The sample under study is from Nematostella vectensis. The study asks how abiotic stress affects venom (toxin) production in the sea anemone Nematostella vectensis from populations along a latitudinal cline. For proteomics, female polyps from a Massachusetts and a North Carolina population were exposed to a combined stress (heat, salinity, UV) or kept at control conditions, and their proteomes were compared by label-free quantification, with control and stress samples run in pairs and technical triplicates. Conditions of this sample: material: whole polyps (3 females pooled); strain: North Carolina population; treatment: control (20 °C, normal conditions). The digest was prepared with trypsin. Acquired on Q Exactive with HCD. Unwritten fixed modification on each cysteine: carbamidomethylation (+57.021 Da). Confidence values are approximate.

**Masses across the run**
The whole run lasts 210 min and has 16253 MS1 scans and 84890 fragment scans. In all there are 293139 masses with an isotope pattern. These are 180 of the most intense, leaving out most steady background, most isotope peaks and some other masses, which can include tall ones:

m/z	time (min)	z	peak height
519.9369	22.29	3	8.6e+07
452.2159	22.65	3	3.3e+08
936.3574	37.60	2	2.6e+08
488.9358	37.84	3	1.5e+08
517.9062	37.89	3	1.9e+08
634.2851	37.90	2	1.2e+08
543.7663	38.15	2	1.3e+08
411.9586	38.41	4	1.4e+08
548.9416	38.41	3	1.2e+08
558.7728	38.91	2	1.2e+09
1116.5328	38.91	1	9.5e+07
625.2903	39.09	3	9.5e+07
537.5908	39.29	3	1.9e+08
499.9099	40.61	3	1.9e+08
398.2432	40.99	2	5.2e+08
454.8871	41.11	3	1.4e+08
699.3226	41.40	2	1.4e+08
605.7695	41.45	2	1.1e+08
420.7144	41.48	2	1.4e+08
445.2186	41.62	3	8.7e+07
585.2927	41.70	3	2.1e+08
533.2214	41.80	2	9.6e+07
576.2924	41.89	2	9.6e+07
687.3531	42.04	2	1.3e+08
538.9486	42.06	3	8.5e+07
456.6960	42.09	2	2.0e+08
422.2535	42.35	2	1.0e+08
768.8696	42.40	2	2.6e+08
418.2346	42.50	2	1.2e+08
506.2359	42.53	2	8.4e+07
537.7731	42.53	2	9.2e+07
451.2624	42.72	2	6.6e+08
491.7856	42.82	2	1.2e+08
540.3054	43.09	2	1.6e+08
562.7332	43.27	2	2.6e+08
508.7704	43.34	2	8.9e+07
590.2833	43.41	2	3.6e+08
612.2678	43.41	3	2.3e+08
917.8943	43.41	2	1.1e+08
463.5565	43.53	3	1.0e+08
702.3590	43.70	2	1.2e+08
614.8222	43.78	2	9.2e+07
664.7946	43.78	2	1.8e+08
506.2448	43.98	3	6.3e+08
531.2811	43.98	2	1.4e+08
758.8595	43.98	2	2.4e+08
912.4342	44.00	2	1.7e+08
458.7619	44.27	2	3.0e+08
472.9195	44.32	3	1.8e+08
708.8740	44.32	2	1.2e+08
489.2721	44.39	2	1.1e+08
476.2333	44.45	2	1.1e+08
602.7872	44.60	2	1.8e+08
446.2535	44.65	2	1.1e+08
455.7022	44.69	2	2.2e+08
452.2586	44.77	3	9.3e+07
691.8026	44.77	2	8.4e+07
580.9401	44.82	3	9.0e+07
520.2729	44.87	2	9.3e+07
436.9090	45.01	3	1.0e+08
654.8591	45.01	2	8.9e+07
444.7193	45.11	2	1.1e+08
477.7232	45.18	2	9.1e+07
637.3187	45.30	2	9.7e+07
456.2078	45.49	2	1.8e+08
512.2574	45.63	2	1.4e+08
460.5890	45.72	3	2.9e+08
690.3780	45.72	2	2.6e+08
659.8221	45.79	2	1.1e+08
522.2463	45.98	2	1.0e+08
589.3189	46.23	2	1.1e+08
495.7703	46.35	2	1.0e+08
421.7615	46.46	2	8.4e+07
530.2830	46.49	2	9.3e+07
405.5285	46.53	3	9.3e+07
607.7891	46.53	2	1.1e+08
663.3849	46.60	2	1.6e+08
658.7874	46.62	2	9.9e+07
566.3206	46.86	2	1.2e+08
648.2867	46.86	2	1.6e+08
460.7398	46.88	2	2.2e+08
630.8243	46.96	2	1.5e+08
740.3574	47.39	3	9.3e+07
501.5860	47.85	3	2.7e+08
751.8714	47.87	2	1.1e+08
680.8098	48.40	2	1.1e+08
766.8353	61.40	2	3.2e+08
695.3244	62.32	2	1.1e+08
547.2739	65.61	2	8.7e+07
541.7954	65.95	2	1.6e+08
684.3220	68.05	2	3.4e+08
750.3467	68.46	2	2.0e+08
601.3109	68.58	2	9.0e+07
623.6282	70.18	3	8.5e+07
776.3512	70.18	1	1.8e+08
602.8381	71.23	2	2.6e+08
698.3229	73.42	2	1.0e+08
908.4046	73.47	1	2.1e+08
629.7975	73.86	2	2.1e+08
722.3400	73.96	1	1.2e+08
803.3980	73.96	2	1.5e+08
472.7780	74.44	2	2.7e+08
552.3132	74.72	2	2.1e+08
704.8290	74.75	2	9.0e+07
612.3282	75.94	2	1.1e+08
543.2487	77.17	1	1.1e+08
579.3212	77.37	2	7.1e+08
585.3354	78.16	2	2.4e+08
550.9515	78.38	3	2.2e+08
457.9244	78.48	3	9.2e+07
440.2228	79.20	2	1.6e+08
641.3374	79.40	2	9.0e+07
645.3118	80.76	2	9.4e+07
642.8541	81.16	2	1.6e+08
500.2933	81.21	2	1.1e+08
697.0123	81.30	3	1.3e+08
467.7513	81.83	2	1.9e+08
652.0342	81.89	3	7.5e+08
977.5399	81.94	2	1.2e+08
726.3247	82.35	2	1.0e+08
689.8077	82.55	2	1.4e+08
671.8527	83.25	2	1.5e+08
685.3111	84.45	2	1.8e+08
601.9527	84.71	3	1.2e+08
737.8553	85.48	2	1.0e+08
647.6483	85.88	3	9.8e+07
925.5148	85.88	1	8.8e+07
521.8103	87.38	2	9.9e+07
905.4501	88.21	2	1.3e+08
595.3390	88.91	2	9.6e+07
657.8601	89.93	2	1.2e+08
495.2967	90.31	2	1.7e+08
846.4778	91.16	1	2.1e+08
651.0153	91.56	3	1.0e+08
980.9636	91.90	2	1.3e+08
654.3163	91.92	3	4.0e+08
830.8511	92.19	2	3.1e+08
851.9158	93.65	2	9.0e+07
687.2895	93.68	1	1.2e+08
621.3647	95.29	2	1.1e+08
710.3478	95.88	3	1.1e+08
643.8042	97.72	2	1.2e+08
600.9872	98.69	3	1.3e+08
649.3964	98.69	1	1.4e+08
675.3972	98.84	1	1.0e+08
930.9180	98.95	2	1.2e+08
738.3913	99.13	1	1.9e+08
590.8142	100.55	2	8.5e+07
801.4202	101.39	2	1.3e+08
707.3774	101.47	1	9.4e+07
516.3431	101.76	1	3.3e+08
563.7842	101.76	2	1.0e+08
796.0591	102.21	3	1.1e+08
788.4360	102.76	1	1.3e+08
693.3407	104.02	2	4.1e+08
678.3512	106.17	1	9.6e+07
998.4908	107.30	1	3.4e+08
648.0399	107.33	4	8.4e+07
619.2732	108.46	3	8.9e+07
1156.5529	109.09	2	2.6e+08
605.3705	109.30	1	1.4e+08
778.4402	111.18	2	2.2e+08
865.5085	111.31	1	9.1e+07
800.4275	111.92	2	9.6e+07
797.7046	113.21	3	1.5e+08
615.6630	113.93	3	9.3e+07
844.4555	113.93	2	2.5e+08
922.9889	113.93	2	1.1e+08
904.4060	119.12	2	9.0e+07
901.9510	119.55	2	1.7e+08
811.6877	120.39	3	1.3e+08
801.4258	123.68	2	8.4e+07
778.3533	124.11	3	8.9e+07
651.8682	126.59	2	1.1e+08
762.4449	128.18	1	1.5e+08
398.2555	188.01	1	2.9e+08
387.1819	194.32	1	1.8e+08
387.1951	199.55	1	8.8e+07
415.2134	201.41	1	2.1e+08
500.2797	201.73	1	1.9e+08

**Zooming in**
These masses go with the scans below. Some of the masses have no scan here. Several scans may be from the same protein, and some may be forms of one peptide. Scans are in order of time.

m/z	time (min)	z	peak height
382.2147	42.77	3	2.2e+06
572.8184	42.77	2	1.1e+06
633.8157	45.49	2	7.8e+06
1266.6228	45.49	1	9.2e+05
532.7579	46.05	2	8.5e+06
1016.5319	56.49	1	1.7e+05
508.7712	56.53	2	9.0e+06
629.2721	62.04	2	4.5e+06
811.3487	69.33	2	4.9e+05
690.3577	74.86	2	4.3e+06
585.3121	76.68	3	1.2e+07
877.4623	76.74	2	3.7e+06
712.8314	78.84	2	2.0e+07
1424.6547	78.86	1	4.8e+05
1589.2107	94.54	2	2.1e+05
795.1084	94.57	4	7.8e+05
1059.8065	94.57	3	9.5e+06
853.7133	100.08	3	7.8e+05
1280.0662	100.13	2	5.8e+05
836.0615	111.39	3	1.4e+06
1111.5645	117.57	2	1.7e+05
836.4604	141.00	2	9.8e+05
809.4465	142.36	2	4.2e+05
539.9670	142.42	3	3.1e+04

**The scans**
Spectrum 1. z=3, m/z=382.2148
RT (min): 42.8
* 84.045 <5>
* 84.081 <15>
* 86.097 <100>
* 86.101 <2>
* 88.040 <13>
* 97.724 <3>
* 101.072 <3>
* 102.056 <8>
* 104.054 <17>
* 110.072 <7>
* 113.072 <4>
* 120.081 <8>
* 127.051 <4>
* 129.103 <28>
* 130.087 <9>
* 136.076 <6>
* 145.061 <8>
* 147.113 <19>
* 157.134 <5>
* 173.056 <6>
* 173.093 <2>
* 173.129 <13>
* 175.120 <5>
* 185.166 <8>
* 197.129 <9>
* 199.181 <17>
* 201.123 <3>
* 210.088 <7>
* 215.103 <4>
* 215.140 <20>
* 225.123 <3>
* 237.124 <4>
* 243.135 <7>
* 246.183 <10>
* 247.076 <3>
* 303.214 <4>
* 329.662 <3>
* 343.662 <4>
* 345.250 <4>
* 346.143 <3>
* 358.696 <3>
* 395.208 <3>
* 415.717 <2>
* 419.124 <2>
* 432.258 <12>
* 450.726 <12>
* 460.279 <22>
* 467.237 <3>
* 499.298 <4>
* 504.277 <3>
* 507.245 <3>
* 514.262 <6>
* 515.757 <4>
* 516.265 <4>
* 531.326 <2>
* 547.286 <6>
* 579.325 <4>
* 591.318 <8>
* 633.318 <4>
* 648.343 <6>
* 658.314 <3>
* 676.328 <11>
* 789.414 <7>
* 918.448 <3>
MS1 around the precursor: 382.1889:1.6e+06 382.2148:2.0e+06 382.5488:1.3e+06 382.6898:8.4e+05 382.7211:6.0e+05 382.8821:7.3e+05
Proposed sequence: LIEIEDERK (confidence 0.99)
From: 40S ribosomal protein S6 (NEMVEDRAFT_v1g245093, A7SGC3)
Explained peaks:
* 84.045 <5> [imm E-H2O]
* 84.081 <15> [imm K-NH3]
* 86.097 <100> [imm L/I]
* 86.101 <2> [?]
* 88.040 <13> [imm D]
* 97.724 <3> [?]
* 101.072 <3> [?]
* 102.056 <8> [imm E]
* 104.054 <17> [?]
* 110.072 <7> [?]
* 113.072 <4> [?]
* 120.081 <8> [?]
* 127.051 <4> [?]
* 129.103 <28> [y1-H2O]
* 130.087 <9> [y1-NH3]
* 136.076 <6> [?]
* 145.061 <8> [?]
* 147.113 <19> [y1]
* 157.134 <5> [?]
* 173.056 <6> [?]
* 173.093 <2> [?]
* 173.129 <13> [?]
* 175.120 <5> [?]
* 185.166 <8> [?]
* 197.129 <9> [?]
* 199.181 <17> [a2]
* 201.123 <3> [?]
* 210.088 <7> [?]
* 215.103 <4> [?]
* 215.140 <20> [?]
* 225.123 <3> [?]
* 237.124 <4> [?]
* 243.135 <7> [?]
* 246.183 <10> [?]
* 247.076 <3> [?]
* 303.214 <4> [y2]
* 329.662 <3> [y5-H2O²⁺]
* 343.662 <4> [?]
* 345.250 <4> [?]
* 346.143 <3> [?]
* 358.696 <3> [?]
* 395.208 <3> [y6²⁺]
* 415.717 <2> [?]
* 419.124 <2> [?]
* 432.258 <12> [y3]
* 450.726 <12> [y7-H2O²⁺]
* 460.279 <22> [?]
* 467.237 <3> [?]
* 499.298 <4> [?]
* 504.277 <3> [?]
* 507.245 <3> [?]
* 514.262 <6> [?]
* 515.757 <4> [?]
* 516.265 <4> [y8²⁺]
* 531.326 <2> [?]
* 547.286 <6> [y4]
* 579.325 <4> [?]
* 591.318 <8> [?]
* 633.318 <4> [?]
* 648.343 <6> [?]
* 658.314 <3> [y5-H2O]
* 676.328 <11> [y5]
* 789.414 <7> [y6]
* 918.448 <3> [y7]

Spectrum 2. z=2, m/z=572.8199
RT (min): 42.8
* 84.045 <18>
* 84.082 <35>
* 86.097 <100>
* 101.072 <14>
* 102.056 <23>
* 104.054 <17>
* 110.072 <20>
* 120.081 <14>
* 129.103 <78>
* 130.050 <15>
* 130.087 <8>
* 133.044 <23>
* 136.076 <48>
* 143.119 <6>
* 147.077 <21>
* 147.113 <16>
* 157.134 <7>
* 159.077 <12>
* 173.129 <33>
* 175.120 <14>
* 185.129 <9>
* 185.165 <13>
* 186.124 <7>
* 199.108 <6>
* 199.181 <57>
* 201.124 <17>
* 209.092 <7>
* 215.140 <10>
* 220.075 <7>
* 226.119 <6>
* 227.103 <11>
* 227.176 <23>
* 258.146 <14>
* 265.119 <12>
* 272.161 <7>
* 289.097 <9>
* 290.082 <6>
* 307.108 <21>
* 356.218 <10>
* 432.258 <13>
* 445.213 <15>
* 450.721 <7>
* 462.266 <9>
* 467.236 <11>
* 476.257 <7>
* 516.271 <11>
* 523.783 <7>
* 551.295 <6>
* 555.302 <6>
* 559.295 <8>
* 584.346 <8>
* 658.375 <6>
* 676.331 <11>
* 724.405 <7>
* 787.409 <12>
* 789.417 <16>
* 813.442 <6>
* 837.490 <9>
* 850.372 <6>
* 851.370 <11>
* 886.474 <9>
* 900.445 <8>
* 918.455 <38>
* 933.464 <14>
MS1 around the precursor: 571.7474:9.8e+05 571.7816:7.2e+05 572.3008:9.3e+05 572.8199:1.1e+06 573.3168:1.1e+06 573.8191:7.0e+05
Same neutral mass as scan 1, at another charge and at about the same time. Recurring here: scan 1's y1, y3, y5, y6, y7 and y8²⁺.
Proposed sequence: LIEIEDERK (confidence 0.99)
From: 40S ribosomal protein S6 (NEMVEDRAFT_v1g245093, A7SGC3)
Explained peaks:
* 84.045 <18> [imm E-H2O]
* 84.082 <35> [imm K-NH3]
* 86.097 <100> [imm L/I]
* 101.072 <14> [?]
* 102.056 <23> [imm E]
* 104.054 <17> [?]
* 110.072 <20> [?]
* 120.081 <14> [?]
* 129.103 <78> [y1-H2O]
* 130.050 <15> [?]
* 130.087 <8> [y1-NH3]
* 133.044 <23> [?]
* 136.076 <48> [?]
* 143.119 <6> [?]
* 147.077 <21> [?]
* 147.113 <16> [y1]
* 157.134 <7> [?]
* 159.077 <12> [?]
* 173.129 <33> [?]
* 175.120 <14> [?]
* 185.129 <9> [?]
* 185.165 <13> [?]
* 186.124 <7> [?]
* 199.108 <6> [?]
* 199.181 <57> [a2]
* 201.124 <17> [?]
* 209.092 <7> [?]
* 215.140 <10> [?]
* 220.075 <7> [?]
* 226.119 <6> [?]
* 227.103 <11> [?]
* 227.176 <23> [b2]
* 258.146 <14> [?]
* 265.119 <12> [?]
* 272.161 <7> [?]
* 289.097 <9> [?]
* 290.082 <6> [?]
* 307.108 <21> [?]
* 356.218 <10> [b3]
* 432.258 <13> [y3]
* 445.213 <15> [?]
* 450.721 <7> [y7-H2O²⁺]
* 462.266 <9> [?]
* 467.236 <11> [?]
* 476.257 <7> [?]
* 516.271 <11> [y8²⁺]
* 523.783 <7> [?]
* 551.295 <6> [?]
* 555.302 <6> [?]
* 559.295 <8> [?]
* 584.346 <8> [?]
* 658.375 <6> [?]
* 676.331 <11> [y5]
* 724.405 <7> [?]
* 787.409 <12> [?]
* 789.417 <16> [y6]
* 813.442 <6> [?]
* 837.490 <9> [?]
* 850.372 <6> [?]
* 851.370 <11> [?]
* 886.474 <9> [?]
* 900.445 <8> [y7-H2O]
* 918.455 <38> [y7]
* 933.464 <14> [?]

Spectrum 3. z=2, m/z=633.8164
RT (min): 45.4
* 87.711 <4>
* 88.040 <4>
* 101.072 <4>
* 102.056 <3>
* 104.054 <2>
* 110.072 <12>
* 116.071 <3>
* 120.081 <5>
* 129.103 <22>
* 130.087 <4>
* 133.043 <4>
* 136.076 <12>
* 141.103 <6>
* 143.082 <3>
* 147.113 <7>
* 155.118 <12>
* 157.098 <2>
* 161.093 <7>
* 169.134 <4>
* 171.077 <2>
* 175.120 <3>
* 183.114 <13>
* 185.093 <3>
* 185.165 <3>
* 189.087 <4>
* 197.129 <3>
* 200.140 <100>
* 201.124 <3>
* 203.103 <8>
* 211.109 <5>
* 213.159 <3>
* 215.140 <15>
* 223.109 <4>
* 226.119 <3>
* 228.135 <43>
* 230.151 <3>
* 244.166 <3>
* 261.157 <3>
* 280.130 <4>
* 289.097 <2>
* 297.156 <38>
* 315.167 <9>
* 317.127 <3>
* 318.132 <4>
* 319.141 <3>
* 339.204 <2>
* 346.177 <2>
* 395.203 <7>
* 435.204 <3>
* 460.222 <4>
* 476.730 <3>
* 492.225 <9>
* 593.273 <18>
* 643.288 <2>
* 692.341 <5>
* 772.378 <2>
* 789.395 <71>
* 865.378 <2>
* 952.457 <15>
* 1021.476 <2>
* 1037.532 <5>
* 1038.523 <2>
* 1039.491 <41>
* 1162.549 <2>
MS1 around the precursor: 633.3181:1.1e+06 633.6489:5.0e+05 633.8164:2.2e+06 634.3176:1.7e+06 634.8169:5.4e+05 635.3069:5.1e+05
Proposed sequence: NISYPVTGCQK (confidence 0.99)
From: 40S ribosomal protein S6 (NEMVEDRAFT_v1g245093, A7SGC3)
Explained peaks:
* 87.711 <4> [?]
* 88.040 <4> [?]
* 101.072 <4> [imm Q]
* 102.056 <3> [?]
* 104.054 <2> [?]
* 110.072 <12> [?]
* 116.071 <3> [?]
* 120.081 <5> [?]
* 129.103 <22> [y1-H2O]
* 130.087 <4> [y1-NH3]
* 133.043 <4> [imm C(cam)]
* 136.076 <12> [imm Y]
* 141.103 <6> [?]
* 143.082 <3> [?]
* 147.113 <7> [y1]
* 155.118 <12> [?]
* 157.098 <2> [?]
* 161.093 <7> [?]
* 169.134 <4> [internal PV-CO]
* 171.077 <2> [?]
* 175.120 <3> [?]
* 183.114 <13> [internal IS-H2O]
* 185.093 <3> [?]
* 185.165 <3> [?]
* 189.087 <4> [?]
* 197.129 <3> [internal PV]
* 200.140 <100> [a2]
* 201.124 <3> [internal IS]
* 203.103 <8> [?]
* 211.109 <5> [b2-NH3]
* 213.159 <3> [?]
* 215.140 <15> [?]
* 223.109 <4> [?]
* 226.119 <3> [?]
* 228.135 <43> [b2]
* 230.151 <3> [?]
* 244.166 <3> [?]
* 261.157 <3> [?]
* 280.130 <4> [?]
* 289.097 <2> [internal CQ]
* 297.156 <38> [b3-H2O]
* 315.167 <9> [b3]
* 317.127 <3> [?]
* 318.132 <4> [?]
* 319.141 <3> [?]
* 339.204 <2> [?]
* 346.177 <2> [?]
* 395.203 <7> [y7²⁺]
* 435.204 <3> [y3]
* 460.222 <4> [b4-H2O]
* 476.730 <3> [y8²⁺]
* 492.225 <9> [y4]
* 593.273 <18> [y5]
* 643.288 <2> [internal PVTGCQ]
* 692.341 <5> [y6]
* 772.378 <2> [?]
* 789.395 <71> [y7]
* 865.378 <2> [?]
* 952.457 <15> [y8]
* 1021.476 <2> [y9-H2O]
* 1037.532 <5> [?]
* 1038.523 <2> [?]
* 1039.491 <41> [y9]
* 1162.549 <2> [?]

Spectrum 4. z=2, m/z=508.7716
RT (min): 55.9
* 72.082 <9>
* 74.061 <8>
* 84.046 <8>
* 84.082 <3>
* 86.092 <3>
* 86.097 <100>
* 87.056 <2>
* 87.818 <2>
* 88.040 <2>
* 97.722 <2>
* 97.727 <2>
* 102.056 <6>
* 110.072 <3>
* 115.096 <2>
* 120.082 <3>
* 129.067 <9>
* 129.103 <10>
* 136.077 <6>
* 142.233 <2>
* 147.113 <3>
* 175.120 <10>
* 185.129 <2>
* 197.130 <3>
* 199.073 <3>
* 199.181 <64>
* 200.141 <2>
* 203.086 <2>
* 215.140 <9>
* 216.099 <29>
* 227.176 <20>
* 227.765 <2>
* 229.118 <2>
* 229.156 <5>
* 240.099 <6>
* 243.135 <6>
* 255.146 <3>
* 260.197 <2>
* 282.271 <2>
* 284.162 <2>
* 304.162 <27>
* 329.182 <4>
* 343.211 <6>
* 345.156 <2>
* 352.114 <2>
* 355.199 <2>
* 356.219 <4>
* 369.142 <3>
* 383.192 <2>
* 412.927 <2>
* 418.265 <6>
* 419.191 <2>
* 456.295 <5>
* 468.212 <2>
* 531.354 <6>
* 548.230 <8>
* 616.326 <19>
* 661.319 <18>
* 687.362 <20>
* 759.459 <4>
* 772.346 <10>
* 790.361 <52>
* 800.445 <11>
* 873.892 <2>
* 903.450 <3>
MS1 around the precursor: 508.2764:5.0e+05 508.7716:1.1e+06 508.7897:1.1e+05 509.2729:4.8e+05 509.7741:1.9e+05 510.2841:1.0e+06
Against scan 1, this peptide measures about 128.09 Da lighter. Shifted by that mass: scan 1's y2 to 175.12 (y1 here), y3 to 304.16 (y2 here), y4 to 419.19 (y3 here), y5 to 548.23 (y4 here), y6 to 661.32 (y5 here).
Proposed sequence: LIEIEDER (confidence 0.99)
From: 40S ribosomal protein S6 (NEMVEDRAFT_v1g245093, A7SGC3)
Explained peaks:
* 72.082 <9> [?]
* 74.061 <8> [?]
* 84.046 <8> [imm E-H2O]
* 84.082 <3> [?]
* 86.092 <3> [?]
* 86.097 <100> [imm L/I]
* 87.056 <2> [?]
* 87.818 <2> [?]
* 88.040 <2> [imm D]
* 97.722 <2> [?]
* 97.727 <2> [?]
* 102.056 <6> [imm E]
* 110.072 <3> [?]
* 115.096 <2> [?]
* 120.082 <3> [?]
* 129.067 <9> [?]
* 129.103 <10> [?]
* 136.077 <6> [?]
* 142.233 <2> [?]
* 147.113 <3> [?]
* 175.120 <10> [y1]
* 185.129 <2> [?]
* 197.130 <3> [?]
* 199.073 <3> [?]
* 199.181 <64> [a2]
* 200.141 <2> [?]
* 203.086 <2> [?]
* 215.140 <9> [internal IE-CO]
* 216.099 <29> [?]
* 227.176 <20> [b2]
* 227.765 <2> [?]
* 229.118 <2> [?]
* 229.156 <5> [?]
* 240.099 <6> [?]
* 243.135 <6> [internal IE]
* 255.146 <3> [?]
* 260.197 <2> [?]
* 282.271 <2> [?]
* 284.162 <2> [?]
* 304.162 <27> [y2]
* 329.182 <4> [?]
* 343.211 <6> [?]
* 345.156 <2> [?]
* 352.114 <2> [?]
* 355.199 <2> [?]
* 356.219 <4> [b3]
* 369.142 <3> [?]
* 383.192 <2> [?]
* 412.927 <2> [?]
* 418.265 <6> [?]
* 419.191 <2> [y3]
* 456.295 <5> [?]
* 468.212 <2> [?]
* 531.354 <6> [?]
* 548.230 <8> [y4]
* 616.326 <19> [?]
* 661.319 <18> [y5]
* 687.362 <20> [?]
* 759.459 <4> [?]
* 772.346 <10> [y6-H2O]
* 790.361 <52> [y6]
* 800.445 <11> [?]
* 873.892 <2> [?]
* 903.450 <3> [y7]

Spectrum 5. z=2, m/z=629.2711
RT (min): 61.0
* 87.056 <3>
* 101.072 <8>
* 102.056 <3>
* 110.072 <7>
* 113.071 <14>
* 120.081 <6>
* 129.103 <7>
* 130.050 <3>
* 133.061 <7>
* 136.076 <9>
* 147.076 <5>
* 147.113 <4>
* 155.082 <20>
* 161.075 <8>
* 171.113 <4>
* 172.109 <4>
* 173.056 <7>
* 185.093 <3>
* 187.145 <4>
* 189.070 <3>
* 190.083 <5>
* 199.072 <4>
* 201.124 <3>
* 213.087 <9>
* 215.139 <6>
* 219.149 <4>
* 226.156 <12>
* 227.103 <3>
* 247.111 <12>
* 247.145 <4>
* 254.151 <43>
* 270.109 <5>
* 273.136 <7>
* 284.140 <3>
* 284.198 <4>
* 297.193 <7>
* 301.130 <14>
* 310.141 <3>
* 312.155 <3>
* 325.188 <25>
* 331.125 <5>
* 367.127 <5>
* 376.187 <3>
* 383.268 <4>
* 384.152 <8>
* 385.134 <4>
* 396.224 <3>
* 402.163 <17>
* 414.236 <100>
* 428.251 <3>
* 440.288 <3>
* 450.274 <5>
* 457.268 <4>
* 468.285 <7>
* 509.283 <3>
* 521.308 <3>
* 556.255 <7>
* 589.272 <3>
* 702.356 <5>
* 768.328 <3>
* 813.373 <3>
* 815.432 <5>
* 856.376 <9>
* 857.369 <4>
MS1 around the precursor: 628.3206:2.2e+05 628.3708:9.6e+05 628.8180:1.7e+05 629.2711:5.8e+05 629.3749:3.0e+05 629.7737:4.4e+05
Proposed sequence: HYPWTGNPDGN (confidence 0.65); something else (confidence 0.35)
From: NodB homology domain-containing protein (NEMVEDRAFT_v1g140878, A7T0W4), if the peptide is right
Explained peaks:
* 87.056 <3> [imm N]
* 101.072 <8> [?]
* 102.056 <3> [?]
* 110.072 <7> [imm H]
* 113.071 <14> [?]
* 120.081 <6> [?]
* 129.103 <7> [?]
* 130.050 <3> [?]
* 133.061 <7> [y1]
* 136.076 <9> [imm Y]
* 147.076 <5> [?]
* 147.113 <4> [?]
* 155.082 <20> [?]
* 161.075 <8> [?]
* 171.113 <4> [?]
* 172.109 <4> [?]
* 173.056 <7> [y2-NH3]
* 185.093 <3> [?]
* 187.145 <4> [?]
* 189.070 <3> [?]
* 190.083 <5> [y2]
* 199.072 <4> [?]
* 201.124 <3> [?]
* 213.087 <9> [?]
* 215.139 <6> [?]
* 219.149 <4> [?]
* 226.156 <12> [?]
* 227.103 <3> [?]
* 247.111 <12> [?]
* 247.145 <4> [?]
* 254.151 <43> [?]
* 270.109 <5> [?]
* 273.136 <7> [a2]
* 284.140 <3> [?]
* 284.198 <4> [?]
* 297.193 <7> [?]
* 301.130 <14> [b2]
* 310.141 <3> [?]
* 312.155 <3> [?]
* 325.188 <25> [?]
* 331.125 <5> [?]
* 367.127 <5> [?]
* 376.187 <3> [?]
* 383.268 <4> [?]
* 384.152 <8> [y4-H2O]
* 385.134 <4> [y4-NH3]
* 396.224 <3> [?]
* 402.163 <17> [y4]
* 414.236 <100> [?]
* 428.251 <3> [?]
* 440.288 <3> [?]
* 450.274 <5> [?]
* 457.268 <4> [?]
* 468.285 <7> [?]
* 509.283 <3> [?]
* 521.308 <3> [?]
* 556.255 <7> [?]
* 589.272 <3> [?]
* 702.356 <5> [?]
* 768.328 <3> [?]
* 813.373 <3> [?]
* 815.432 <5> [?]
* 856.376 <9> [b7]
* 857.369 <4> [?]

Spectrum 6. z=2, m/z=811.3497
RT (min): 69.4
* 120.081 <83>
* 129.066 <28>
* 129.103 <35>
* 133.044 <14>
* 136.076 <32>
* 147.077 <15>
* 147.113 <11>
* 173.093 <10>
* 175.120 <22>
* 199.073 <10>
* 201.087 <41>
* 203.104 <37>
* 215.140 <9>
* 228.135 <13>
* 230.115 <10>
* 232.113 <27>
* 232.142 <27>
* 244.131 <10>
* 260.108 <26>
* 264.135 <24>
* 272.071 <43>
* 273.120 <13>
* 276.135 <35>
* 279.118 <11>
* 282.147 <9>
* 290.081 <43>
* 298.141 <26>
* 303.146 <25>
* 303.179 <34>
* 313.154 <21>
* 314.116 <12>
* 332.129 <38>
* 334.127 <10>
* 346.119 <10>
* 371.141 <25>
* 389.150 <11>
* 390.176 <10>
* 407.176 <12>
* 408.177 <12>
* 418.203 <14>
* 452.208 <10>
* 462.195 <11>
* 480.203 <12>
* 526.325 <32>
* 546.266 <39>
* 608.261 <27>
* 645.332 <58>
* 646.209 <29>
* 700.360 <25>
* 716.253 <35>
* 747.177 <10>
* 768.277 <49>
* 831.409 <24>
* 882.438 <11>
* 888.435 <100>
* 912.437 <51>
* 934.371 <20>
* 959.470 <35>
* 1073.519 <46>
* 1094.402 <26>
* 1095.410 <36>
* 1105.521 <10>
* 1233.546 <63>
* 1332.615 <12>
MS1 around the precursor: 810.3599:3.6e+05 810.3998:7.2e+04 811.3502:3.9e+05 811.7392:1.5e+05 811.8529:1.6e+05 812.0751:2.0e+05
Proposed sequence: ECVCNAGWVQDAGR (confidence 0.99)
From: EGF-like domain-containing protein (NEMVEDRAFT_v1g193237, A7ST24)
Explained peaks:
* 120.081 <83> [?]
* 129.066 <28> [?]
* 129.103 <35> [?]
* 133.044 <14> [imm C(cam)]
* 136.076 <32> [?]
* 147.077 <15> [?]
* 147.113 <11> [?]
* 173.093 <10> [?]
* 175.120 <22> [y1]
* 199.073 <10> [?]
* 201.087 <41> [?]
* 203.104 <37> [?]
* 215.140 <9> [?]
* 228.135 <13> [?]
* 230.115 <10> [?]
* 232.113 <27> [?]
* 232.142 <27> [y2]
* 244.131 <10> [?]
* 260.108 <26> [?]
* 264.135 <24> [?]
* 272.071 <43> [b2-H2O]
* 273.120 <13> [?]
* 276.135 <35> [?]
* 279.118 <11> [?]
* 282.147 <9> [?]
* 290.081 <43> [b2]
* 298.141 <26> [?]
* 303.146 <25> [?]
* 303.179 <34> [y3]
* 313.154 <21> [?]
* 314.116 <12> [?]
* 332.129 <38> [?]
* 334.127 <10> [?]
* 346.119 <10> [internal CNA]
* 371.141 <25> [b3-H2O]
* 389.150 <11> [b3]
* 390.176 <10> [?]
* 407.176 <12> [?]
* 408.177 <12> [?]
* 418.203 <14> [y4]
* 452.208 <10> [?]
* 462.195 <11> [?]
* 480.203 <12> [?]
* 526.325 <32> [?]
* 546.266 <39> [y5]
* 608.261 <27> [?]
* 645.332 <58> [y6]
* 646.209 <29> [?]
* 700.360 <25> [?]
* 716.253 <35> [b6-H2O]
* 747.177 <10> [?]
* 768.277 <49> [?]
* 831.409 <24> [y7]
* 882.438 <11> [?]
* 888.435 <100> [y8]
* 912.437 <51> [?]
* 934.371 <20> [?]
* 959.470 <35> [y9]
* 1073.519 <46> [y10]
* 1094.402 <26> [?]
* 1095.410 <36> [?]
* 1105.521 <10> [?]
* 1233.546 <63> [y11]
* 1332.615 <12> [y12]

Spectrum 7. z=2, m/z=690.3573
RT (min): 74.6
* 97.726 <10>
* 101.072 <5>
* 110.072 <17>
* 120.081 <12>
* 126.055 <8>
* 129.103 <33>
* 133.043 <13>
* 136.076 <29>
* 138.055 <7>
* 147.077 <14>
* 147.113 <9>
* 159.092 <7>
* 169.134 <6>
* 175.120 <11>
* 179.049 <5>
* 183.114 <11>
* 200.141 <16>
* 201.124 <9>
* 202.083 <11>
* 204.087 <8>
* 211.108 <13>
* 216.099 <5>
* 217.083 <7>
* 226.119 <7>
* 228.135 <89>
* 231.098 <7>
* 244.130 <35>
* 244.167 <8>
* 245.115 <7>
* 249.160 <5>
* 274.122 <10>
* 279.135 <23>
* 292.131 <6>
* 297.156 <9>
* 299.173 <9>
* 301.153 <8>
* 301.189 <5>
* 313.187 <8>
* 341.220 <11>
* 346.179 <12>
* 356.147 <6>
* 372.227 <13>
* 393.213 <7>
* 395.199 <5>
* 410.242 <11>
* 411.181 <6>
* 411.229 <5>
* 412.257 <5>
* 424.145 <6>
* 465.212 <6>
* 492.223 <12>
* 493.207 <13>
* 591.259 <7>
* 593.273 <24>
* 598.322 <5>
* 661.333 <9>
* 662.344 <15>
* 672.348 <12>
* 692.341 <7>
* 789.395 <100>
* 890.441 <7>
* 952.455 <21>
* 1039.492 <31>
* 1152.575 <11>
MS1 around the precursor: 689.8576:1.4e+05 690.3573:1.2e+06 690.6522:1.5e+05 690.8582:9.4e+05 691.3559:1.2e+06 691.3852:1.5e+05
Compared with scan 3, the neutral mass is about 113.08 Da heavier. The peaks in common include scan 3's y1, y4, y5, y6, y7, y7²⁺, y8 and y9. Moved by the same mass: that scan's b2 to 341.22 (b3 here).
Proposed sequence: LNISYPVTGCQK (confidence 0.99)
From: 40S ribosomal protein S6 (NEMVEDRAFT_v1g245093, A7SGC3)
Explained peaks:
* 97.726 <10> [?]
* 101.072 <5> [imm Q]
* 110.072 <17> [?]
* 120.081 <12> [?]
* 126.055 <8> [?]
* 129.103 <33> [y1-H2O]
* 133.043 <13> [imm C(cam)]
* 136.076 <29> [imm Y]
* 138.055 <7> [?]
* 147.077 <14> [?]
* 147.113 <9> [y1]
* 159.092 <7> [?]
* 169.134 <6> [?]
* 175.120 <11> [?]
* 179.049 <5> [?]
* 183.114 <11> [internal IS-H2O]
* 200.141 <16> [a2]
* 201.124 <9> [internal IS]
* 202.083 <11> [?]
* 204.087 <8> [?]
* 211.108 <13> [b2-NH3]
* 216.099 <5> [?]
* 217.083 <7> [?]
* 226.119 <7> [?]
* 228.135 <89> [b2]
* 231.098 <7> [?]
* 244.130 <35> [?]
* 244.167 <8> [?]
* 245.115 <7> [?]
* 249.160 <5> [?]
* 274.122 <10> [?]
* 279.135 <23> [?]
* 292.131 <6> [?]
* 297.156 <9> [?]
* 299.173 <9> [?]
* 301.153 <8> [?]
* 301.189 <5> [?]
* 313.187 <8> [?]
* 341.220 <11> [b3]
* 346.179 <12> [?]
* 356.147 <6> [?]
* 372.227 <13> [?]
* 393.213 <7> [?]
* 395.199 <5> [y7²⁺]
* 410.242 <11> [b4-H2O]
* 411.181 <6> [?]
* 411.229 <5> [b4-NH3]
* 412.257 <5> [?]
* 424.145 <6> [?]
* 465.212 <6> [?]
* 492.223 <12> [y4]
* 493.207 <13> [?]
* 591.259 <7> [?]
* 593.273 <24> [y5]
* 598.322 <5> [?]
* 661.333 <9> [?]
* 662.344 <15> [?]
* 672.348 <12> [?]
* 692.341 <7> [y6]
* 789.395 <100> [y7]
* 890.441 <7> [?]
* 952.455 <21> [y8]
* 1039.492 <31> [y9]
* 1152.575 <11> [y10]

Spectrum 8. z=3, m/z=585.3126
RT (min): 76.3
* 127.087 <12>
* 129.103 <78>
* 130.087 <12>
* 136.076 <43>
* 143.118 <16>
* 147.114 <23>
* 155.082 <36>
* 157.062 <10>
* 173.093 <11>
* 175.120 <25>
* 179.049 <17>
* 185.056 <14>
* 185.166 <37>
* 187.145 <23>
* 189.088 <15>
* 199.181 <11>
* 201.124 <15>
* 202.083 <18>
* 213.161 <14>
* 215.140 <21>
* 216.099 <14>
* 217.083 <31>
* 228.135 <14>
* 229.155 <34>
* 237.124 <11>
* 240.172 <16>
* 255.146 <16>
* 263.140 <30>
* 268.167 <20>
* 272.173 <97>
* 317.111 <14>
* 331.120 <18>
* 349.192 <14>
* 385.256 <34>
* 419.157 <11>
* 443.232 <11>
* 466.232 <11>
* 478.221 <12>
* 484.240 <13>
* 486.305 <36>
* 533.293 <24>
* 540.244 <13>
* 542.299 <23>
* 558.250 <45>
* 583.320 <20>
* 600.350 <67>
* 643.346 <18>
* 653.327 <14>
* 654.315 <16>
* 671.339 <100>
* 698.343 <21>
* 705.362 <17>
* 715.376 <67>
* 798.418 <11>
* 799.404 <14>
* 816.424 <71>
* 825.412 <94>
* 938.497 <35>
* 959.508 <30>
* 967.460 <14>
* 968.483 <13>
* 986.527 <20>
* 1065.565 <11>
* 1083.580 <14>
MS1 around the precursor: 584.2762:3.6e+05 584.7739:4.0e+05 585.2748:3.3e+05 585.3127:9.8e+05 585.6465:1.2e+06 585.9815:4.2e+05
Proposed sequence: KGEQDIPGLTDNTIPR (confidence 0.99)
From: 40S ribosomal protein S6 (NEMVEDRAFT_v1g245093, A7SGC3)
Explained peaks:
* 127.087 <12> [internal PG-CO]
* 129.103 <78> [?]
* 130.087 <12> [?]
* 136.076 <43> [?]
* 143.118 <16> [?]
* 147.114 <23> [?]
* 155.082 <36> [internal PG]
* 157.062 <10> [?]
* 173.093 <11> [?]
* 175.120 <25> [y1]
* 179.049 <17> [?]
* 185.056 <14> [?]
* 185.166 <37> [?]
* 187.145 <23> [internal LT-CO]
* 189.088 <15> [internal TD-CO]
* 199.181 <11> [?]
* 201.124 <15> [?]
* 202.083 <18> [?]
* 213.161 <14> [?]
* 215.140 <21> [internal LT]
* 216.099 <14> [internal NT]
* 217.083 <31> [internal TD]
* 228.135 <14> [?]
* 229.155 <34> [?]
* 237.124 <11> [?]
* 240.172 <16> [?]
* 255.146 <16> [y2-NH3]
* 263.140 <30> [?]
* 268.167 <20> [internal IPG]
* 272.173 <97> [y2]
* 317.111 <14> [?]
* 331.120 <18> [?]
* 349.192 <14> [?]
* 385.256 <34> [y3]
* 419.157 <11> [?]
* 443.232 <11> [b4]
* 466.232 <11> [?]
* 478.221 <12> [?]
* 484.240 <13> [internal PGLTD]
* 486.305 <36> [y4]
* 533.293 <24> [y10-H2O²⁺]
* 540.244 <13> [b5-H2O]
* 542.299 <23> [y10²⁺]
* 558.250 <45> [b5]
* 583.320 <20> [y5-NH3]
* 600.350 <67> [y5]
* 643.346 <18> [a6]
* 653.327 <14> [b6-H2O]
* 654.315 <16> [b6-NH3]
* 671.339 <100> [b6]
* 698.343 <21> [y6-NH3]
* 705.362 <17> [?]
* 715.376 <67> [y6]
* 798.418 <11> [y7-H2O]
* 799.404 <14> [y7-NH3]
* 816.424 <71> [y7]
* 825.412 <94> [b8]
* 938.497 <35> [b9]
* 959.508 <30> [?]
* 967.460 <14> [?]
* 968.483 <13> [?]
* 986.527 <20> [y9]
* 1065.565 <11> [y10-H2O]
* 1083.580 <14> [y10]

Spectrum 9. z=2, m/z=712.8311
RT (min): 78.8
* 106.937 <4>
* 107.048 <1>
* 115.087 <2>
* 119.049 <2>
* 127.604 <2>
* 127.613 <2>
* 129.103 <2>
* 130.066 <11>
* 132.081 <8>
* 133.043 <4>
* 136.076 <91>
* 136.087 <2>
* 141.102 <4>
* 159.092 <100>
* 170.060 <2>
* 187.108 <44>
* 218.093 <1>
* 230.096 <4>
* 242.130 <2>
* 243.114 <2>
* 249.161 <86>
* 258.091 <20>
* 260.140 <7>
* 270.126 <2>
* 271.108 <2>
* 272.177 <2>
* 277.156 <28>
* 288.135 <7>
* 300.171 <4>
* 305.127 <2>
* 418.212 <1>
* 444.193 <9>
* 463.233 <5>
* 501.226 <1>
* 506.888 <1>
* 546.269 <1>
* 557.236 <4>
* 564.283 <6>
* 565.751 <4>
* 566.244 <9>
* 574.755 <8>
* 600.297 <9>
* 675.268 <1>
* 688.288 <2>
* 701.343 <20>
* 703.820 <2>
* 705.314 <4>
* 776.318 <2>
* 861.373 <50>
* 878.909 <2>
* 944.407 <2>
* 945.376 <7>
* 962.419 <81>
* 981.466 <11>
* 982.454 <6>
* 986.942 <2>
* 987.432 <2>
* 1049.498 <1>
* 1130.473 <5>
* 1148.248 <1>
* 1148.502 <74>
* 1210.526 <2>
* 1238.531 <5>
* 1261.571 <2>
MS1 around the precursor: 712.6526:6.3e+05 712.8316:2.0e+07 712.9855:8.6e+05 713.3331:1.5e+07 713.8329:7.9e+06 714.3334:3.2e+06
Proposed sequence: YLWTCTRPCPA (confidence 0.99)
From: NodB homology domain-containing protein (NEMVEDRAFT_v1g140878, A7T0W4)
Explained peaks:
* 106.937 <4> [?]
* 107.048 <1> [?]
* 115.087 <2> [?]
* 119.049 <2> [?]
* 127.604 <2> [?]
* 127.613 <2> [?]
* 129.103 <2> [?]
* 130.066 <11> [?]
* 132.081 <8> [?]
* 133.043 <4> [imm C(cam)]
* 136.076 <91> [imm Y]
* 136.087 <2> [?]
* 141.102 <4> [?]
* 159.092 <100> [imm W]
* 170.060 <2> [?]
* 187.108 <44> [y2]
* 218.093 <1> [?]
* 230.096 <4> [internal PC-CO]
* 242.130 <2> [?]
* 243.114 <2> [?]
* 249.161 <86> [a2]
* 258.091 <20> [internal PC]
* 260.140 <7> [internal WT-CO]
* 270.126 <2> [internal WT-H2O]
* 271.108 <2> [?]
* 272.177 <2> [internal LW-CO]
* 277.156 <28> [b2]
* 288.135 <7> [internal WT]
* 300.171 <4> [internal LW]
* 305.127 <2> [?]
* 418.212 <1> [?]
* 444.193 <9> [y4]
* 463.233 <5> [b3]
* 501.226 <1> [?]
* 506.888 <1> [?]
* 546.269 <1> [b4-H2O]
* 557.236 <4> [?]
* 564.283 <6> [b4]
* 565.751 <4> [y9-H2O²⁺]
* 566.244 <9> [y9-NH3²⁺]
* 574.755 <8> [y9²⁺]
* 600.297 <9> [y5]
* 675.268 <1> [?]
* 688.288 <2> [?]
* 701.343 <20> [y6]
* 703.820 <2> [prec-H2O²⁺]
* 705.314 <4> [?]
* 776.318 <2> [?]
* 861.373 <50> [y7]
* 878.909 <2> [?]
* 944.407 <2> [y8-H2O]
* 945.376 <7> [?]
* 962.419 <81> [y8]
* 981.466 <11> [b7]
* 982.454 <6> [?]
* 986.942 <2> [?]
* 987.432 <2> [?]
* 1049.498 <1> [?]
* 1130.473 <5> [?]
* 1148.248 <1> [?]
* 1148.502 <74> [y9]
* 1210.526 <2> [?]
* 1238.531 <5> [?]
* 1261.571 <2> [?]

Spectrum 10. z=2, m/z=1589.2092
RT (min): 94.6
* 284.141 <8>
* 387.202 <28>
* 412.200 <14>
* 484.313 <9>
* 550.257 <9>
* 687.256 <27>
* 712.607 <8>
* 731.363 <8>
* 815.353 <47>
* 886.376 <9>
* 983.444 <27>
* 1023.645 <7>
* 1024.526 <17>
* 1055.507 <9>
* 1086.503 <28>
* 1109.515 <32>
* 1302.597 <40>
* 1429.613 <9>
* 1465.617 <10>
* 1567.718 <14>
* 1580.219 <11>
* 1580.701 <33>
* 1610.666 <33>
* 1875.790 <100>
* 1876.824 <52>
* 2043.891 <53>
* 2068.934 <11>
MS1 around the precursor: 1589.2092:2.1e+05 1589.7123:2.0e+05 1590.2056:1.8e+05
Proposed sequence: TFAPWQCDKPAPPAPCEDVNVCSYPDR (confidence 0.90)
From: NodB homology domain-containing protein (NEMVEDRAFT_v1g140878, A7T0W4)
Explained peaks:
* 284.141 <8> [internal PW]
* 387.202 <28> [y3]
* 412.200 <14> [internal PWQ]
* 484.313 <9> [?]
* 550.257 <9> [y4]
* 687.256 <27> [internal PWQCD]
* 712.607 <8> [?]
* 731.363 <8> [b6]
* 815.353 <47> [internal PWQCDK]
* 886.376 <9> [?]
* 983.444 <27> [?]
* 1023.645 <7> [?]
* 1024.526 <17> [?]
* 1055.507 <9> [?]
* 1086.503 <28> [y19²⁺]
* 1109.515 <32> [y9]
* 1302.597 <40> [b11]
* 1429.613 <9> [y24²⁺]
* 1465.617 <10> [?]
* 1567.718 <14> [b14]
* 1580.219 <11> [prec-H2O²⁺]
* 1580.701 <33> [prec-NH3²⁺]
* 1610.666 <33> [y13]
* 1875.790 <100> [y16]
* 1876.824 <52> [?]
* 2043.891 <53> [y18]
* 2068.934 <11> [?]

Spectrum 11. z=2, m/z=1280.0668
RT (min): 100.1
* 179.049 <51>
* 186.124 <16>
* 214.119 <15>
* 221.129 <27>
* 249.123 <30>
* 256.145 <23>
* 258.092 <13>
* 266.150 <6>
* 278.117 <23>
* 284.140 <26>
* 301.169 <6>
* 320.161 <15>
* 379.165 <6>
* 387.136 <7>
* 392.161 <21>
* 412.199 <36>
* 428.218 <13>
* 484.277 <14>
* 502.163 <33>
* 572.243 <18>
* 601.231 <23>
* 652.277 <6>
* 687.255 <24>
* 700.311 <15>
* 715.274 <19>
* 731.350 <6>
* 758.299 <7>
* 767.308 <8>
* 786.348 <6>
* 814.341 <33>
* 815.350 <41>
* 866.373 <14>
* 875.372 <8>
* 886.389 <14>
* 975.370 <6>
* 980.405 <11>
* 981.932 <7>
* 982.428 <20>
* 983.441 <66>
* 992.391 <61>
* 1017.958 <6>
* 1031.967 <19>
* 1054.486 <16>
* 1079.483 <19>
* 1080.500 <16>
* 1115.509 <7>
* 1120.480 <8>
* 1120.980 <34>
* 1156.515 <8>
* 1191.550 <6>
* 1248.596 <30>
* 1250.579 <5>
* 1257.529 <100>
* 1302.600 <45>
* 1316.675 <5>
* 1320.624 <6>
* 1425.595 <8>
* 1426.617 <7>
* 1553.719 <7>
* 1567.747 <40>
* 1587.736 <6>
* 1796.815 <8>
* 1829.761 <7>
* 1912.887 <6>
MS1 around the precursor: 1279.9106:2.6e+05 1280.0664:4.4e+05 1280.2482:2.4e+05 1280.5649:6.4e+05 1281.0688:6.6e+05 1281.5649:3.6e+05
Relative to scan 10, this peptide measures about 618.28 Da lighter. The peaks in common include scan 10's b6, b11 and b14. Shifted by that mass, divided by the ion's charge: scan 10's y13 to 992.39 (y8 here), y16 to 1257.53 (y11 here), y18 to 1425.60 (y13 here), y24²⁺ to 1120.48 (y19²⁺ here).
Proposed sequence: TFAPWQCDKPAPPAPCEDVNVC (confidence 0.90)
From: NodB homology domain-containing protein (NEMVEDRAFT_v1g140878, A7T0W4)
Explained peaks:
* 179.049 <51> [y1]
* 186.124 <16> [?]
* 214.119 <15> [?]
* 221.129 <27> [a2]
* 249.123 <30> [b2]
* 256.145 <23> [?]
* 258.092 <13> [?]
* 266.150 <6> [internal PAP]
* 278.117 <23> [y2]
* 284.140 <26> [?]
* 301.169 <6> [?]
* 320.161 <15> [b3]
* 379.165 <6> [?]
* 387.136 <7> [internal PCE]
* 392.161 <21> [y3]
* 412.199 <36> [internal PWQ]
* 428.218 <13> [internal DVNV]
* 484.277 <14> [?]
* 502.163 <33> [internal PCED]
* 572.243 <18> [?]
* 601.231 <23> [internal PCEDV]
* 652.277 <6> [internal PPAPCE]
* 687.255 <24> [internal PWQCD]
* 700.311 <15> [?]
* 715.274 <19> [internal PCEDVN]
* 731.350 <6> [b6]
* 758.299 <7> [?]
* 767.308 <8> [?]
* 786.348 <6> [?]
* 814.341 <33> [?]
* 815.350 <41> [internal PWQCDK]
* 866.373 <14> [?]
* 875.372 <8> [?]
* 886.389 <14> [?]
* 975.370 <6> [y8-NH3]
* 980.405 <11> [?]
* 981.932 <7> [?]
* 982.428 <20> [?]
* 983.441 <66> [?]
* 992.391 <61> [y8]
* 1017.958 <6> [?]
* 1031.967 <19> [?]
* 1054.486 <16> [?]
* 1079.483 <19> [?]
* 1080.500 <16> [?]
* 1115.509 <7> [?]
* 1120.480 <8> [y19²⁺]
* 1120.980 <34> [?]
* 1156.515 <8> [?]
* 1191.550 <6> [?]
* 1248.596 <30> [?]
* 1250.579 <5> [?]
* 1257.529 <100> [y11]
* 1302.600 <45> [b11]
* 1316.675 <5> [?]
* 1320.624 <6> [?]
* 1425.595 <8> [y13]
* 1426.617 <7> [?]
* 1553.719 <7> [y14]
* 1567.747 <40> [b14]
* 1587.736 <6> [?]
* 1796.815 <8> [?]
* 1829.761 <7> [?]
* 1912.887 <6> [?]

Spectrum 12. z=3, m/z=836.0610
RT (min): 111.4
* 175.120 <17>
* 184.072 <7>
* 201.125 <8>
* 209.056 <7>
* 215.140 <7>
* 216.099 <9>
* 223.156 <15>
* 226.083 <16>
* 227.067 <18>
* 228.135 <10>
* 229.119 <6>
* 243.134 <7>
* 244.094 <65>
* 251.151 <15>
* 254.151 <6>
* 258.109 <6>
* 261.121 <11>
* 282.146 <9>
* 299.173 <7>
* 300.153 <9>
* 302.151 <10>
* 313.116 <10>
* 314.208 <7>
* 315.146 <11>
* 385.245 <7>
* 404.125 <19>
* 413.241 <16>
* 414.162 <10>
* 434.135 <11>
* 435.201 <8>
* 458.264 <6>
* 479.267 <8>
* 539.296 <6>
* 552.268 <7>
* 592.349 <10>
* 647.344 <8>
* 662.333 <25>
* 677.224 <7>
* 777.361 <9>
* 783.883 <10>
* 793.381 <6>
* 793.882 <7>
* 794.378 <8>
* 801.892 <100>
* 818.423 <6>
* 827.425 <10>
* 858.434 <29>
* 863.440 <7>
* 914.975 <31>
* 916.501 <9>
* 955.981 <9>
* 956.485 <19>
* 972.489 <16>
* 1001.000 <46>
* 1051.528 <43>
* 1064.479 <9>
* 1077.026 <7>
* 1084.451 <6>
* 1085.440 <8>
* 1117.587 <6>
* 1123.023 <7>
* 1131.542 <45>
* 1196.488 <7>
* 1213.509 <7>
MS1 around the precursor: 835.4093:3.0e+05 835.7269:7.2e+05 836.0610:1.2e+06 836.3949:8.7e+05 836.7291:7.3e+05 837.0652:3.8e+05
Proposed sequence: unknown

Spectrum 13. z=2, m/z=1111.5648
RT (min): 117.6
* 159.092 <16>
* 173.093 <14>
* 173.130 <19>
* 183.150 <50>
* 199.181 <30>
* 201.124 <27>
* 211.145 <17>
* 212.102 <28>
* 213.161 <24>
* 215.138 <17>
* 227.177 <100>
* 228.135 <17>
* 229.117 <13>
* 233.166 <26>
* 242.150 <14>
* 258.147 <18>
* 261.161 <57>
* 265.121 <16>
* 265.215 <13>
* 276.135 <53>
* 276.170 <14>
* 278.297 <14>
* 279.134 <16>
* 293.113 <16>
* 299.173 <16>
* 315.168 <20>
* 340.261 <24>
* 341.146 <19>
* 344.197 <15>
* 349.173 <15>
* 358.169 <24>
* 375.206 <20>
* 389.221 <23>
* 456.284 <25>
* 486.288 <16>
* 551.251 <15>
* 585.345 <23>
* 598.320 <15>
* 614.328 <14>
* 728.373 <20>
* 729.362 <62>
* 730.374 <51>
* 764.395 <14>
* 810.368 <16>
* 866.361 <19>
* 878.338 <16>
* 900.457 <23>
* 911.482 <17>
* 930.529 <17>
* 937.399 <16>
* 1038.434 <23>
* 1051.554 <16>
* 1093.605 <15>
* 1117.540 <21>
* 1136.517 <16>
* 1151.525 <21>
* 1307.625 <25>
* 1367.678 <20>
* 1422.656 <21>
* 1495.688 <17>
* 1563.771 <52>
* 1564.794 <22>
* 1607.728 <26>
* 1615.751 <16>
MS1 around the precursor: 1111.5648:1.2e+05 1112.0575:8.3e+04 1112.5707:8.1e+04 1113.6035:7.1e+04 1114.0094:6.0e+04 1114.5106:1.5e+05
Proposed sequence: LLIFQGQDGVLTAEGEAMDSK (confidence 0.99)
From: CARD domain-containing protein (NEMVEDRAFT_v1g160179, A7RLM8)
Explained peaks:
* 159.092 <16> [?]
* 173.093 <14> [?]
* 173.130 <19> [?]
* 183.150 <50> [?]
* 199.181 <30> [a2]
* 201.124 <27> [?]
* 211.145 <17> [?]
* 212.102 <28> [?]
* 213.161 <24> [?]
* 215.138 <17> [?]
* 227.177 <100> [b2]
* 228.135 <17> [?]
* 229.117 <13> [?]
* 233.166 <26> [?]
* 242.150 <14> [?]
* 258.147 <18> [?]
* 261.161 <57> [?]
* 265.121 <16> [?]
* 265.215 <13> [?]
* 276.135 <53> [?]
* 276.170 <14> [?]
* 278.297 <14> [?]
* 279.134 <16> [?]
* 293.113 <16> [?]
* 299.173 <16> [?]
* 315.168 <20> [?]
* 340.261 <24> [b3]
* 341.146 <19> [?]
* 344.197 <15> [?]
* 349.173 <15> [y3]
* 358.169 <24> [?]
* 375.206 <20> [?]
* 389.221 <23> [internal IFQ]
* 456.284 <25> [?]
* 486.288 <16> [?]
* 551.251 <15> [y5]
* 585.345 <23> [?]
* 598.320 <15> [?]
* 614.328 <14> [?]
* 728.373 <20> [?]
* 729.362 <62> [?]
* 730.374 <51> [?]
* 764.395 <14> [?]
* 810.368 <16> [?]
* 866.361 <19> [y8]
* 878.338 <16> [?]
* 900.457 <23> [?]
* 911.482 <17> [?]
* 930.529 <17> [?]
* 937.399 <16> [y9]
* 1038.434 <23> [y10]
* 1051.554 <16> [?]
* 1093.605 <15> [?]
* 1117.540 <21> [?]
* 1136.517 <16> [?]
* 1151.525 <21> [y11]
* 1307.625 <25> [y13]
* 1367.678 <20> [?]
* 1422.656 <21> [y14]
* 1495.688 <17> [?]
* 1563.771 <52> [?]
* 1564.794 <22> [?]
* 1607.728 <26> [y16]
* 1615.751 <16> [?]

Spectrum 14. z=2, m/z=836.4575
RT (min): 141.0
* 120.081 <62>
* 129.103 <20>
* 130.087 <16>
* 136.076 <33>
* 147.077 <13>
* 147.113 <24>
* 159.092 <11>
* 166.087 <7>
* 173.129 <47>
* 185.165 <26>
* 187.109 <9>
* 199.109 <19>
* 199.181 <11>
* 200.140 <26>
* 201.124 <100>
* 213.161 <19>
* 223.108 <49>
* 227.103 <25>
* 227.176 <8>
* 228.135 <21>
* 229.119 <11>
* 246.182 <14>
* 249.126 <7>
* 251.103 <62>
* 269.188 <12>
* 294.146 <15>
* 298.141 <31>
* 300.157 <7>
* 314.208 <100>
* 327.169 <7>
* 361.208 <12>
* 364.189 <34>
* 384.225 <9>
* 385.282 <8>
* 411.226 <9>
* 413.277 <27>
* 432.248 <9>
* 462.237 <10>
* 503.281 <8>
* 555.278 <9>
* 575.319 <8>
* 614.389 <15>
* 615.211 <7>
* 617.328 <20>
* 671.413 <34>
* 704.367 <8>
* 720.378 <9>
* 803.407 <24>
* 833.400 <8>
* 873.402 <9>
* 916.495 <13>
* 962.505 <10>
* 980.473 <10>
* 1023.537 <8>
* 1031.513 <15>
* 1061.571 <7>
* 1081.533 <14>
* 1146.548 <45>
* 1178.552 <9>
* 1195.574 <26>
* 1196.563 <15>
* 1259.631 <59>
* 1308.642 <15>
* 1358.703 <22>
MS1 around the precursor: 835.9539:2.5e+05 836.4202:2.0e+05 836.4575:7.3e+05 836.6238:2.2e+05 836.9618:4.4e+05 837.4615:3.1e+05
Proposed sequence: SLLVLDDLWNAADVK (confidence 0.99)
From: CARD domain-containing protein (NEMVEDRAFT_v1g160179, A7RLM8)
Explained peaks:
* 120.081 <62> [?]
* 129.103 <20> [y1-H2O]
* 130.087 <16> [y1-NH3]
* 136.076 <33> [?]
* 147.077 <13> [?]
* 147.113 <24> [y1]
* 159.092 <11> [imm W]
* 166.087 <7> [?]
* 173.129 <47> [a2]
* 185.165 <26> [internal LV-CO]
* 187.109 <9> [?]
* 199.109 <19> [?]
* 199.181 <11> [internal LL-CO]
* 200.140 <26> [?]
* 201.124 <100> [b2]
* 213.161 <19> [internal LV]
* 223.108 <49> [?]
* 227.103 <25> [?]
* 227.176 <8> [internal LL]
* 228.135 <21> [?]
* 229.119 <11> [internal LD]
* 246.182 <14> [y2]
* 249.126 <7> [?]
* 251.103 <62> [?]
* 269.188 <12> [?]
* 294.146 <15> [?]
* 298.141 <31> [?]
* 300.157 <7> [?]
* 314.208 <100> [b3]
* 327.169 <7> [?]
* 361.208 <12> [y3]
* 364.189 <34> [?]
* 384.225 <9> [?]
* 385.282 <8> [a4]
* 411.226 <9> [?]
* 413.277 <27> [b4]
* 432.248 <9> [y4]
* 462.237 <10> [?]
* 503.281 <8> [y5]
* 555.278 <9> [?]
* 575.319 <8> [?]
* 614.389 <15> [?]
* 615.211 <7> [?]
* 617.328 <20> [y6]
* 671.413 <34> [?]
* 704.367 <8> [?]
* 720.378 <9> [?]
* 803.407 <24> [y7]
* 833.400 <8> [?]
* 873.402 <9> [?]
* 916.495 <13> [y8]
* 962.505 <10> [?]
* 980.473 <10> [?]
* 1023.537 <8> [?]
* 1031.513 <15> [y9]
* 1061.571 <7> [?]
* 1081.533 <14> [?]
* 1146.548 <45> [y10]
* 1178.552 <9> [?]
* 1195.574 <26> [?]
* 1196.563 <15> [?]
* 1259.631 <59> [y11]
* 1308.642 <15> [?]
* 1358.703 <22> [y12]

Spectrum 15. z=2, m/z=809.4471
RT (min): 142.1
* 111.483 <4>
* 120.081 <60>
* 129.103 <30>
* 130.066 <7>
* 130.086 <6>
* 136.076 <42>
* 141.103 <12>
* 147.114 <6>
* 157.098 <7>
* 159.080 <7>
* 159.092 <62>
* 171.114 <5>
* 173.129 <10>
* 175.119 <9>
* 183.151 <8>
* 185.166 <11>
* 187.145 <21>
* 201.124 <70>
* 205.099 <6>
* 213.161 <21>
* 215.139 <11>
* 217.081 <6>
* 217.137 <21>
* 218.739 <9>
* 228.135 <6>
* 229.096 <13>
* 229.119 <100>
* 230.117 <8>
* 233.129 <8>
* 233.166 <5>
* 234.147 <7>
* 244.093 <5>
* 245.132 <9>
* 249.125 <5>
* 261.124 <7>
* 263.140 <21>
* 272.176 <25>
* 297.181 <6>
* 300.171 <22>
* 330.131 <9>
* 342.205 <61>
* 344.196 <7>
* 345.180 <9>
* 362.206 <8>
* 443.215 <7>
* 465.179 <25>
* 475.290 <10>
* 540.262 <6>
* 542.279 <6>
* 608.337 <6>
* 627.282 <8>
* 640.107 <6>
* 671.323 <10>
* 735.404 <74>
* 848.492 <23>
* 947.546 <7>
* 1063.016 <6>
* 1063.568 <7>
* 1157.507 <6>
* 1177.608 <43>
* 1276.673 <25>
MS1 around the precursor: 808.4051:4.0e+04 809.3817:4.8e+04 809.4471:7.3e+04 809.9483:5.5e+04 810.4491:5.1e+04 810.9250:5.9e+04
Proposed sequence: DLLVDDVLPYLQSK (confidence 0.99)
From: CARD domain-containing protein (NEMVEDRAFT_v1g160179, A7RLM8)
Explained peaks:
* 111.483 <4> [?]
* 120.081 <60> [?]
* 129.103 <30> [y1-H2O]
* 130.066 <7> [?]
* 130.086 <6> [y1-NH3]
* 136.076 <42> [imm Y]
* 141.103 <12> [?]
* 147.114 <6> [y1]
* 157.098 <7> [?]
* 159.080 <7> [?]
* 159.092 <62> [?]
* 171.114 <5> [?]
* 173.129 <10> [?]
* 175.119 <9> [?]
* 183.151 <8> [?]
* 185.166 <11> [internal LV-CO]
* 187.145 <21> [?]
* 201.124 <70> [a2]
* 205.099 <6> [?]
* 213.161 <21> [internal LV]
* 215.139 <11> [?]
* 217.081 <6> [?]
* 217.137 <21> [?]
* 218.739 <9> [?]
* 228.135 <6> [?]
* 229.096 <13> [?]
* 229.119 <100> [b2]
* 230.117 <8> [?]
* 233.129 <8> [internal PY-CO]
* 233.166 <5> [?]
* 234.147 <7> [y2]
* 244.093 <5> [?]
* 245.132 <9> [?]
* 249.125 <5> [?]
* 261.124 <7> [internal PY]
* 263.140 <21> [?]
* 272.176 <25> [?]
* 297.181 <6> [?]
* 300.171 <22> [?]
* 330.131 <9> [internal VDD]
* 342.205 <61> [b3]
* 344.196 <7> [y3-H2O]
* 345.180 <9> [y3-NH3]
* 362.206 <8> [y3]
* 443.215 <7> [internal LVDD]
* 465.179 <25> [?]
* 475.290 <10> [y4]
* 540.262 <6> [?]
* 542.279 <6> [?]
* 608.337 <6> [?]
* 627.282 <8> [?]
* 640.107 <6> [?]
* 671.323 <10> [b6]
* 735.404 <74> [y6]
* 848.492 <23> [y7]
* 947.546 <7> [y8]
* 1063.016 <6> [?]
* 1063.568 <7> [?]
* 1157.507 <6> [?]
* 1177.608 <43> [y10]
* 1276.673 <25> [y11]

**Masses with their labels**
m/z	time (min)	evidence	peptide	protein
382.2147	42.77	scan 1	LIEIEDERK	40S ribosomal protein S6 (A7SGC3)
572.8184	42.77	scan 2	LIEIEDERK	40S ribosomal protein S6 (A7SGC3)
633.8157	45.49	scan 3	NISYPVTGCQK	40S ribosomal protein S6 (A7SGC3)
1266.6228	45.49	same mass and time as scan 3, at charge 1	NISYPVTGCQK	40S ribosomal protein S6 (A7SGC3)
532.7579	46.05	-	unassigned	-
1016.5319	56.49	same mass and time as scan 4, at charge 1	LIEIEDER	40S ribosomal protein S6 (A7SGC3)
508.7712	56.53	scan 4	LIEIEDER	40S ribosomal protein S6 (A7SGC3)
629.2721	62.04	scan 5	HYPWTGNPDGN (uncertain)	NodB homology domain-containing protein (A7T0W4), if the peptide is right
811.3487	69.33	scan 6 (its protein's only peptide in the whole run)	ECVCNAGWVQDAGR	EGF-like domain-containing protein (A7ST24) (rests on one peptide)
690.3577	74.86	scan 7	LNISYPVTGCQK	40S ribosomal protein S6 (A7SGC3)
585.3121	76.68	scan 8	KGEQDIPGLTDNTIPR	40S ribosomal protein S6 (A7SGC3)
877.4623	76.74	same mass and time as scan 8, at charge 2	KGEQDIPGLTDNTIPR	40S ribosomal protein S6 (A7SGC3)
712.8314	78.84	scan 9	YLWTCTRPCPA	NodB homology domain-containing protein (A7T0W4)
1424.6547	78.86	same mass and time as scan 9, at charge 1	YLWTCTRPCPA	NodB homology domain-containing protein (A7T0W4)
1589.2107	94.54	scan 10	TFAPWQCDKPAPPAPCEDVNVCSYPDR	NodB homology domain-containing protein (A7T0W4)
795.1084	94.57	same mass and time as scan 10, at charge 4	TFAPWQCDKPAPPAPCEDVNVCSYPDR	NodB homology domain-containing protein (A7T0W4)
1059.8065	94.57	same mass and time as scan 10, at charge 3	TFAPWQCDKPAPPAPCEDVNVCSYPDR	NodB homology domain-containing protein (A7T0W4)
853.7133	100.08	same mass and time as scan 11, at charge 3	TFAPWQCDKPAPPAPCEDVNVC	NodB homology domain-containing protein (A7T0W4)
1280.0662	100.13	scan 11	TFAPWQCDKPAPPAPCEDVNVC	NodB homology domain-containing protein (A7T0W4)
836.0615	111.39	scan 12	unassigned	-
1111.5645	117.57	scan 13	LLIFQGQDGVLTAEGEAMDSK	CARD domain-containing protein (A7RLM8)
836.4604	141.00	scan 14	SLLVLDDLWNAADVK	CARD domain-containing protein (A7RLM8)
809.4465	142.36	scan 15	DLLVDDVLPYLQSK	CARD domain-containing protein (A7RLM8)
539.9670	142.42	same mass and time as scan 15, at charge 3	DLLVDDVLPYLQSK	CARD domain-containing protein (A7RLM8)

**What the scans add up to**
- Scans 1, 2, 3, 4, 7 and 8: 5 peptides of 40S ribosomal protein S6 (NEMVEDRAFT_v1g245093, A7SGC3). These scans cover residues 3-23 and 116-131 of its 245 residues.
- Scans 9, 10 and 11: 3 peptides of NodB homology domain-containing protein (NEMVEDRAFT_v1g140878, A7T0W4). These scans cover residues 305-331 and 334-344 of its 355 residues. Scan 5 may belong here too.
- Scans 13, 14 and 15: 3 peptides of CARD domain-containing protein (NEMVEDRAFT_v1g160179, A7RLM8). These scans cover residues 19-32, 226-240 and 921-941 of its 1217 residues.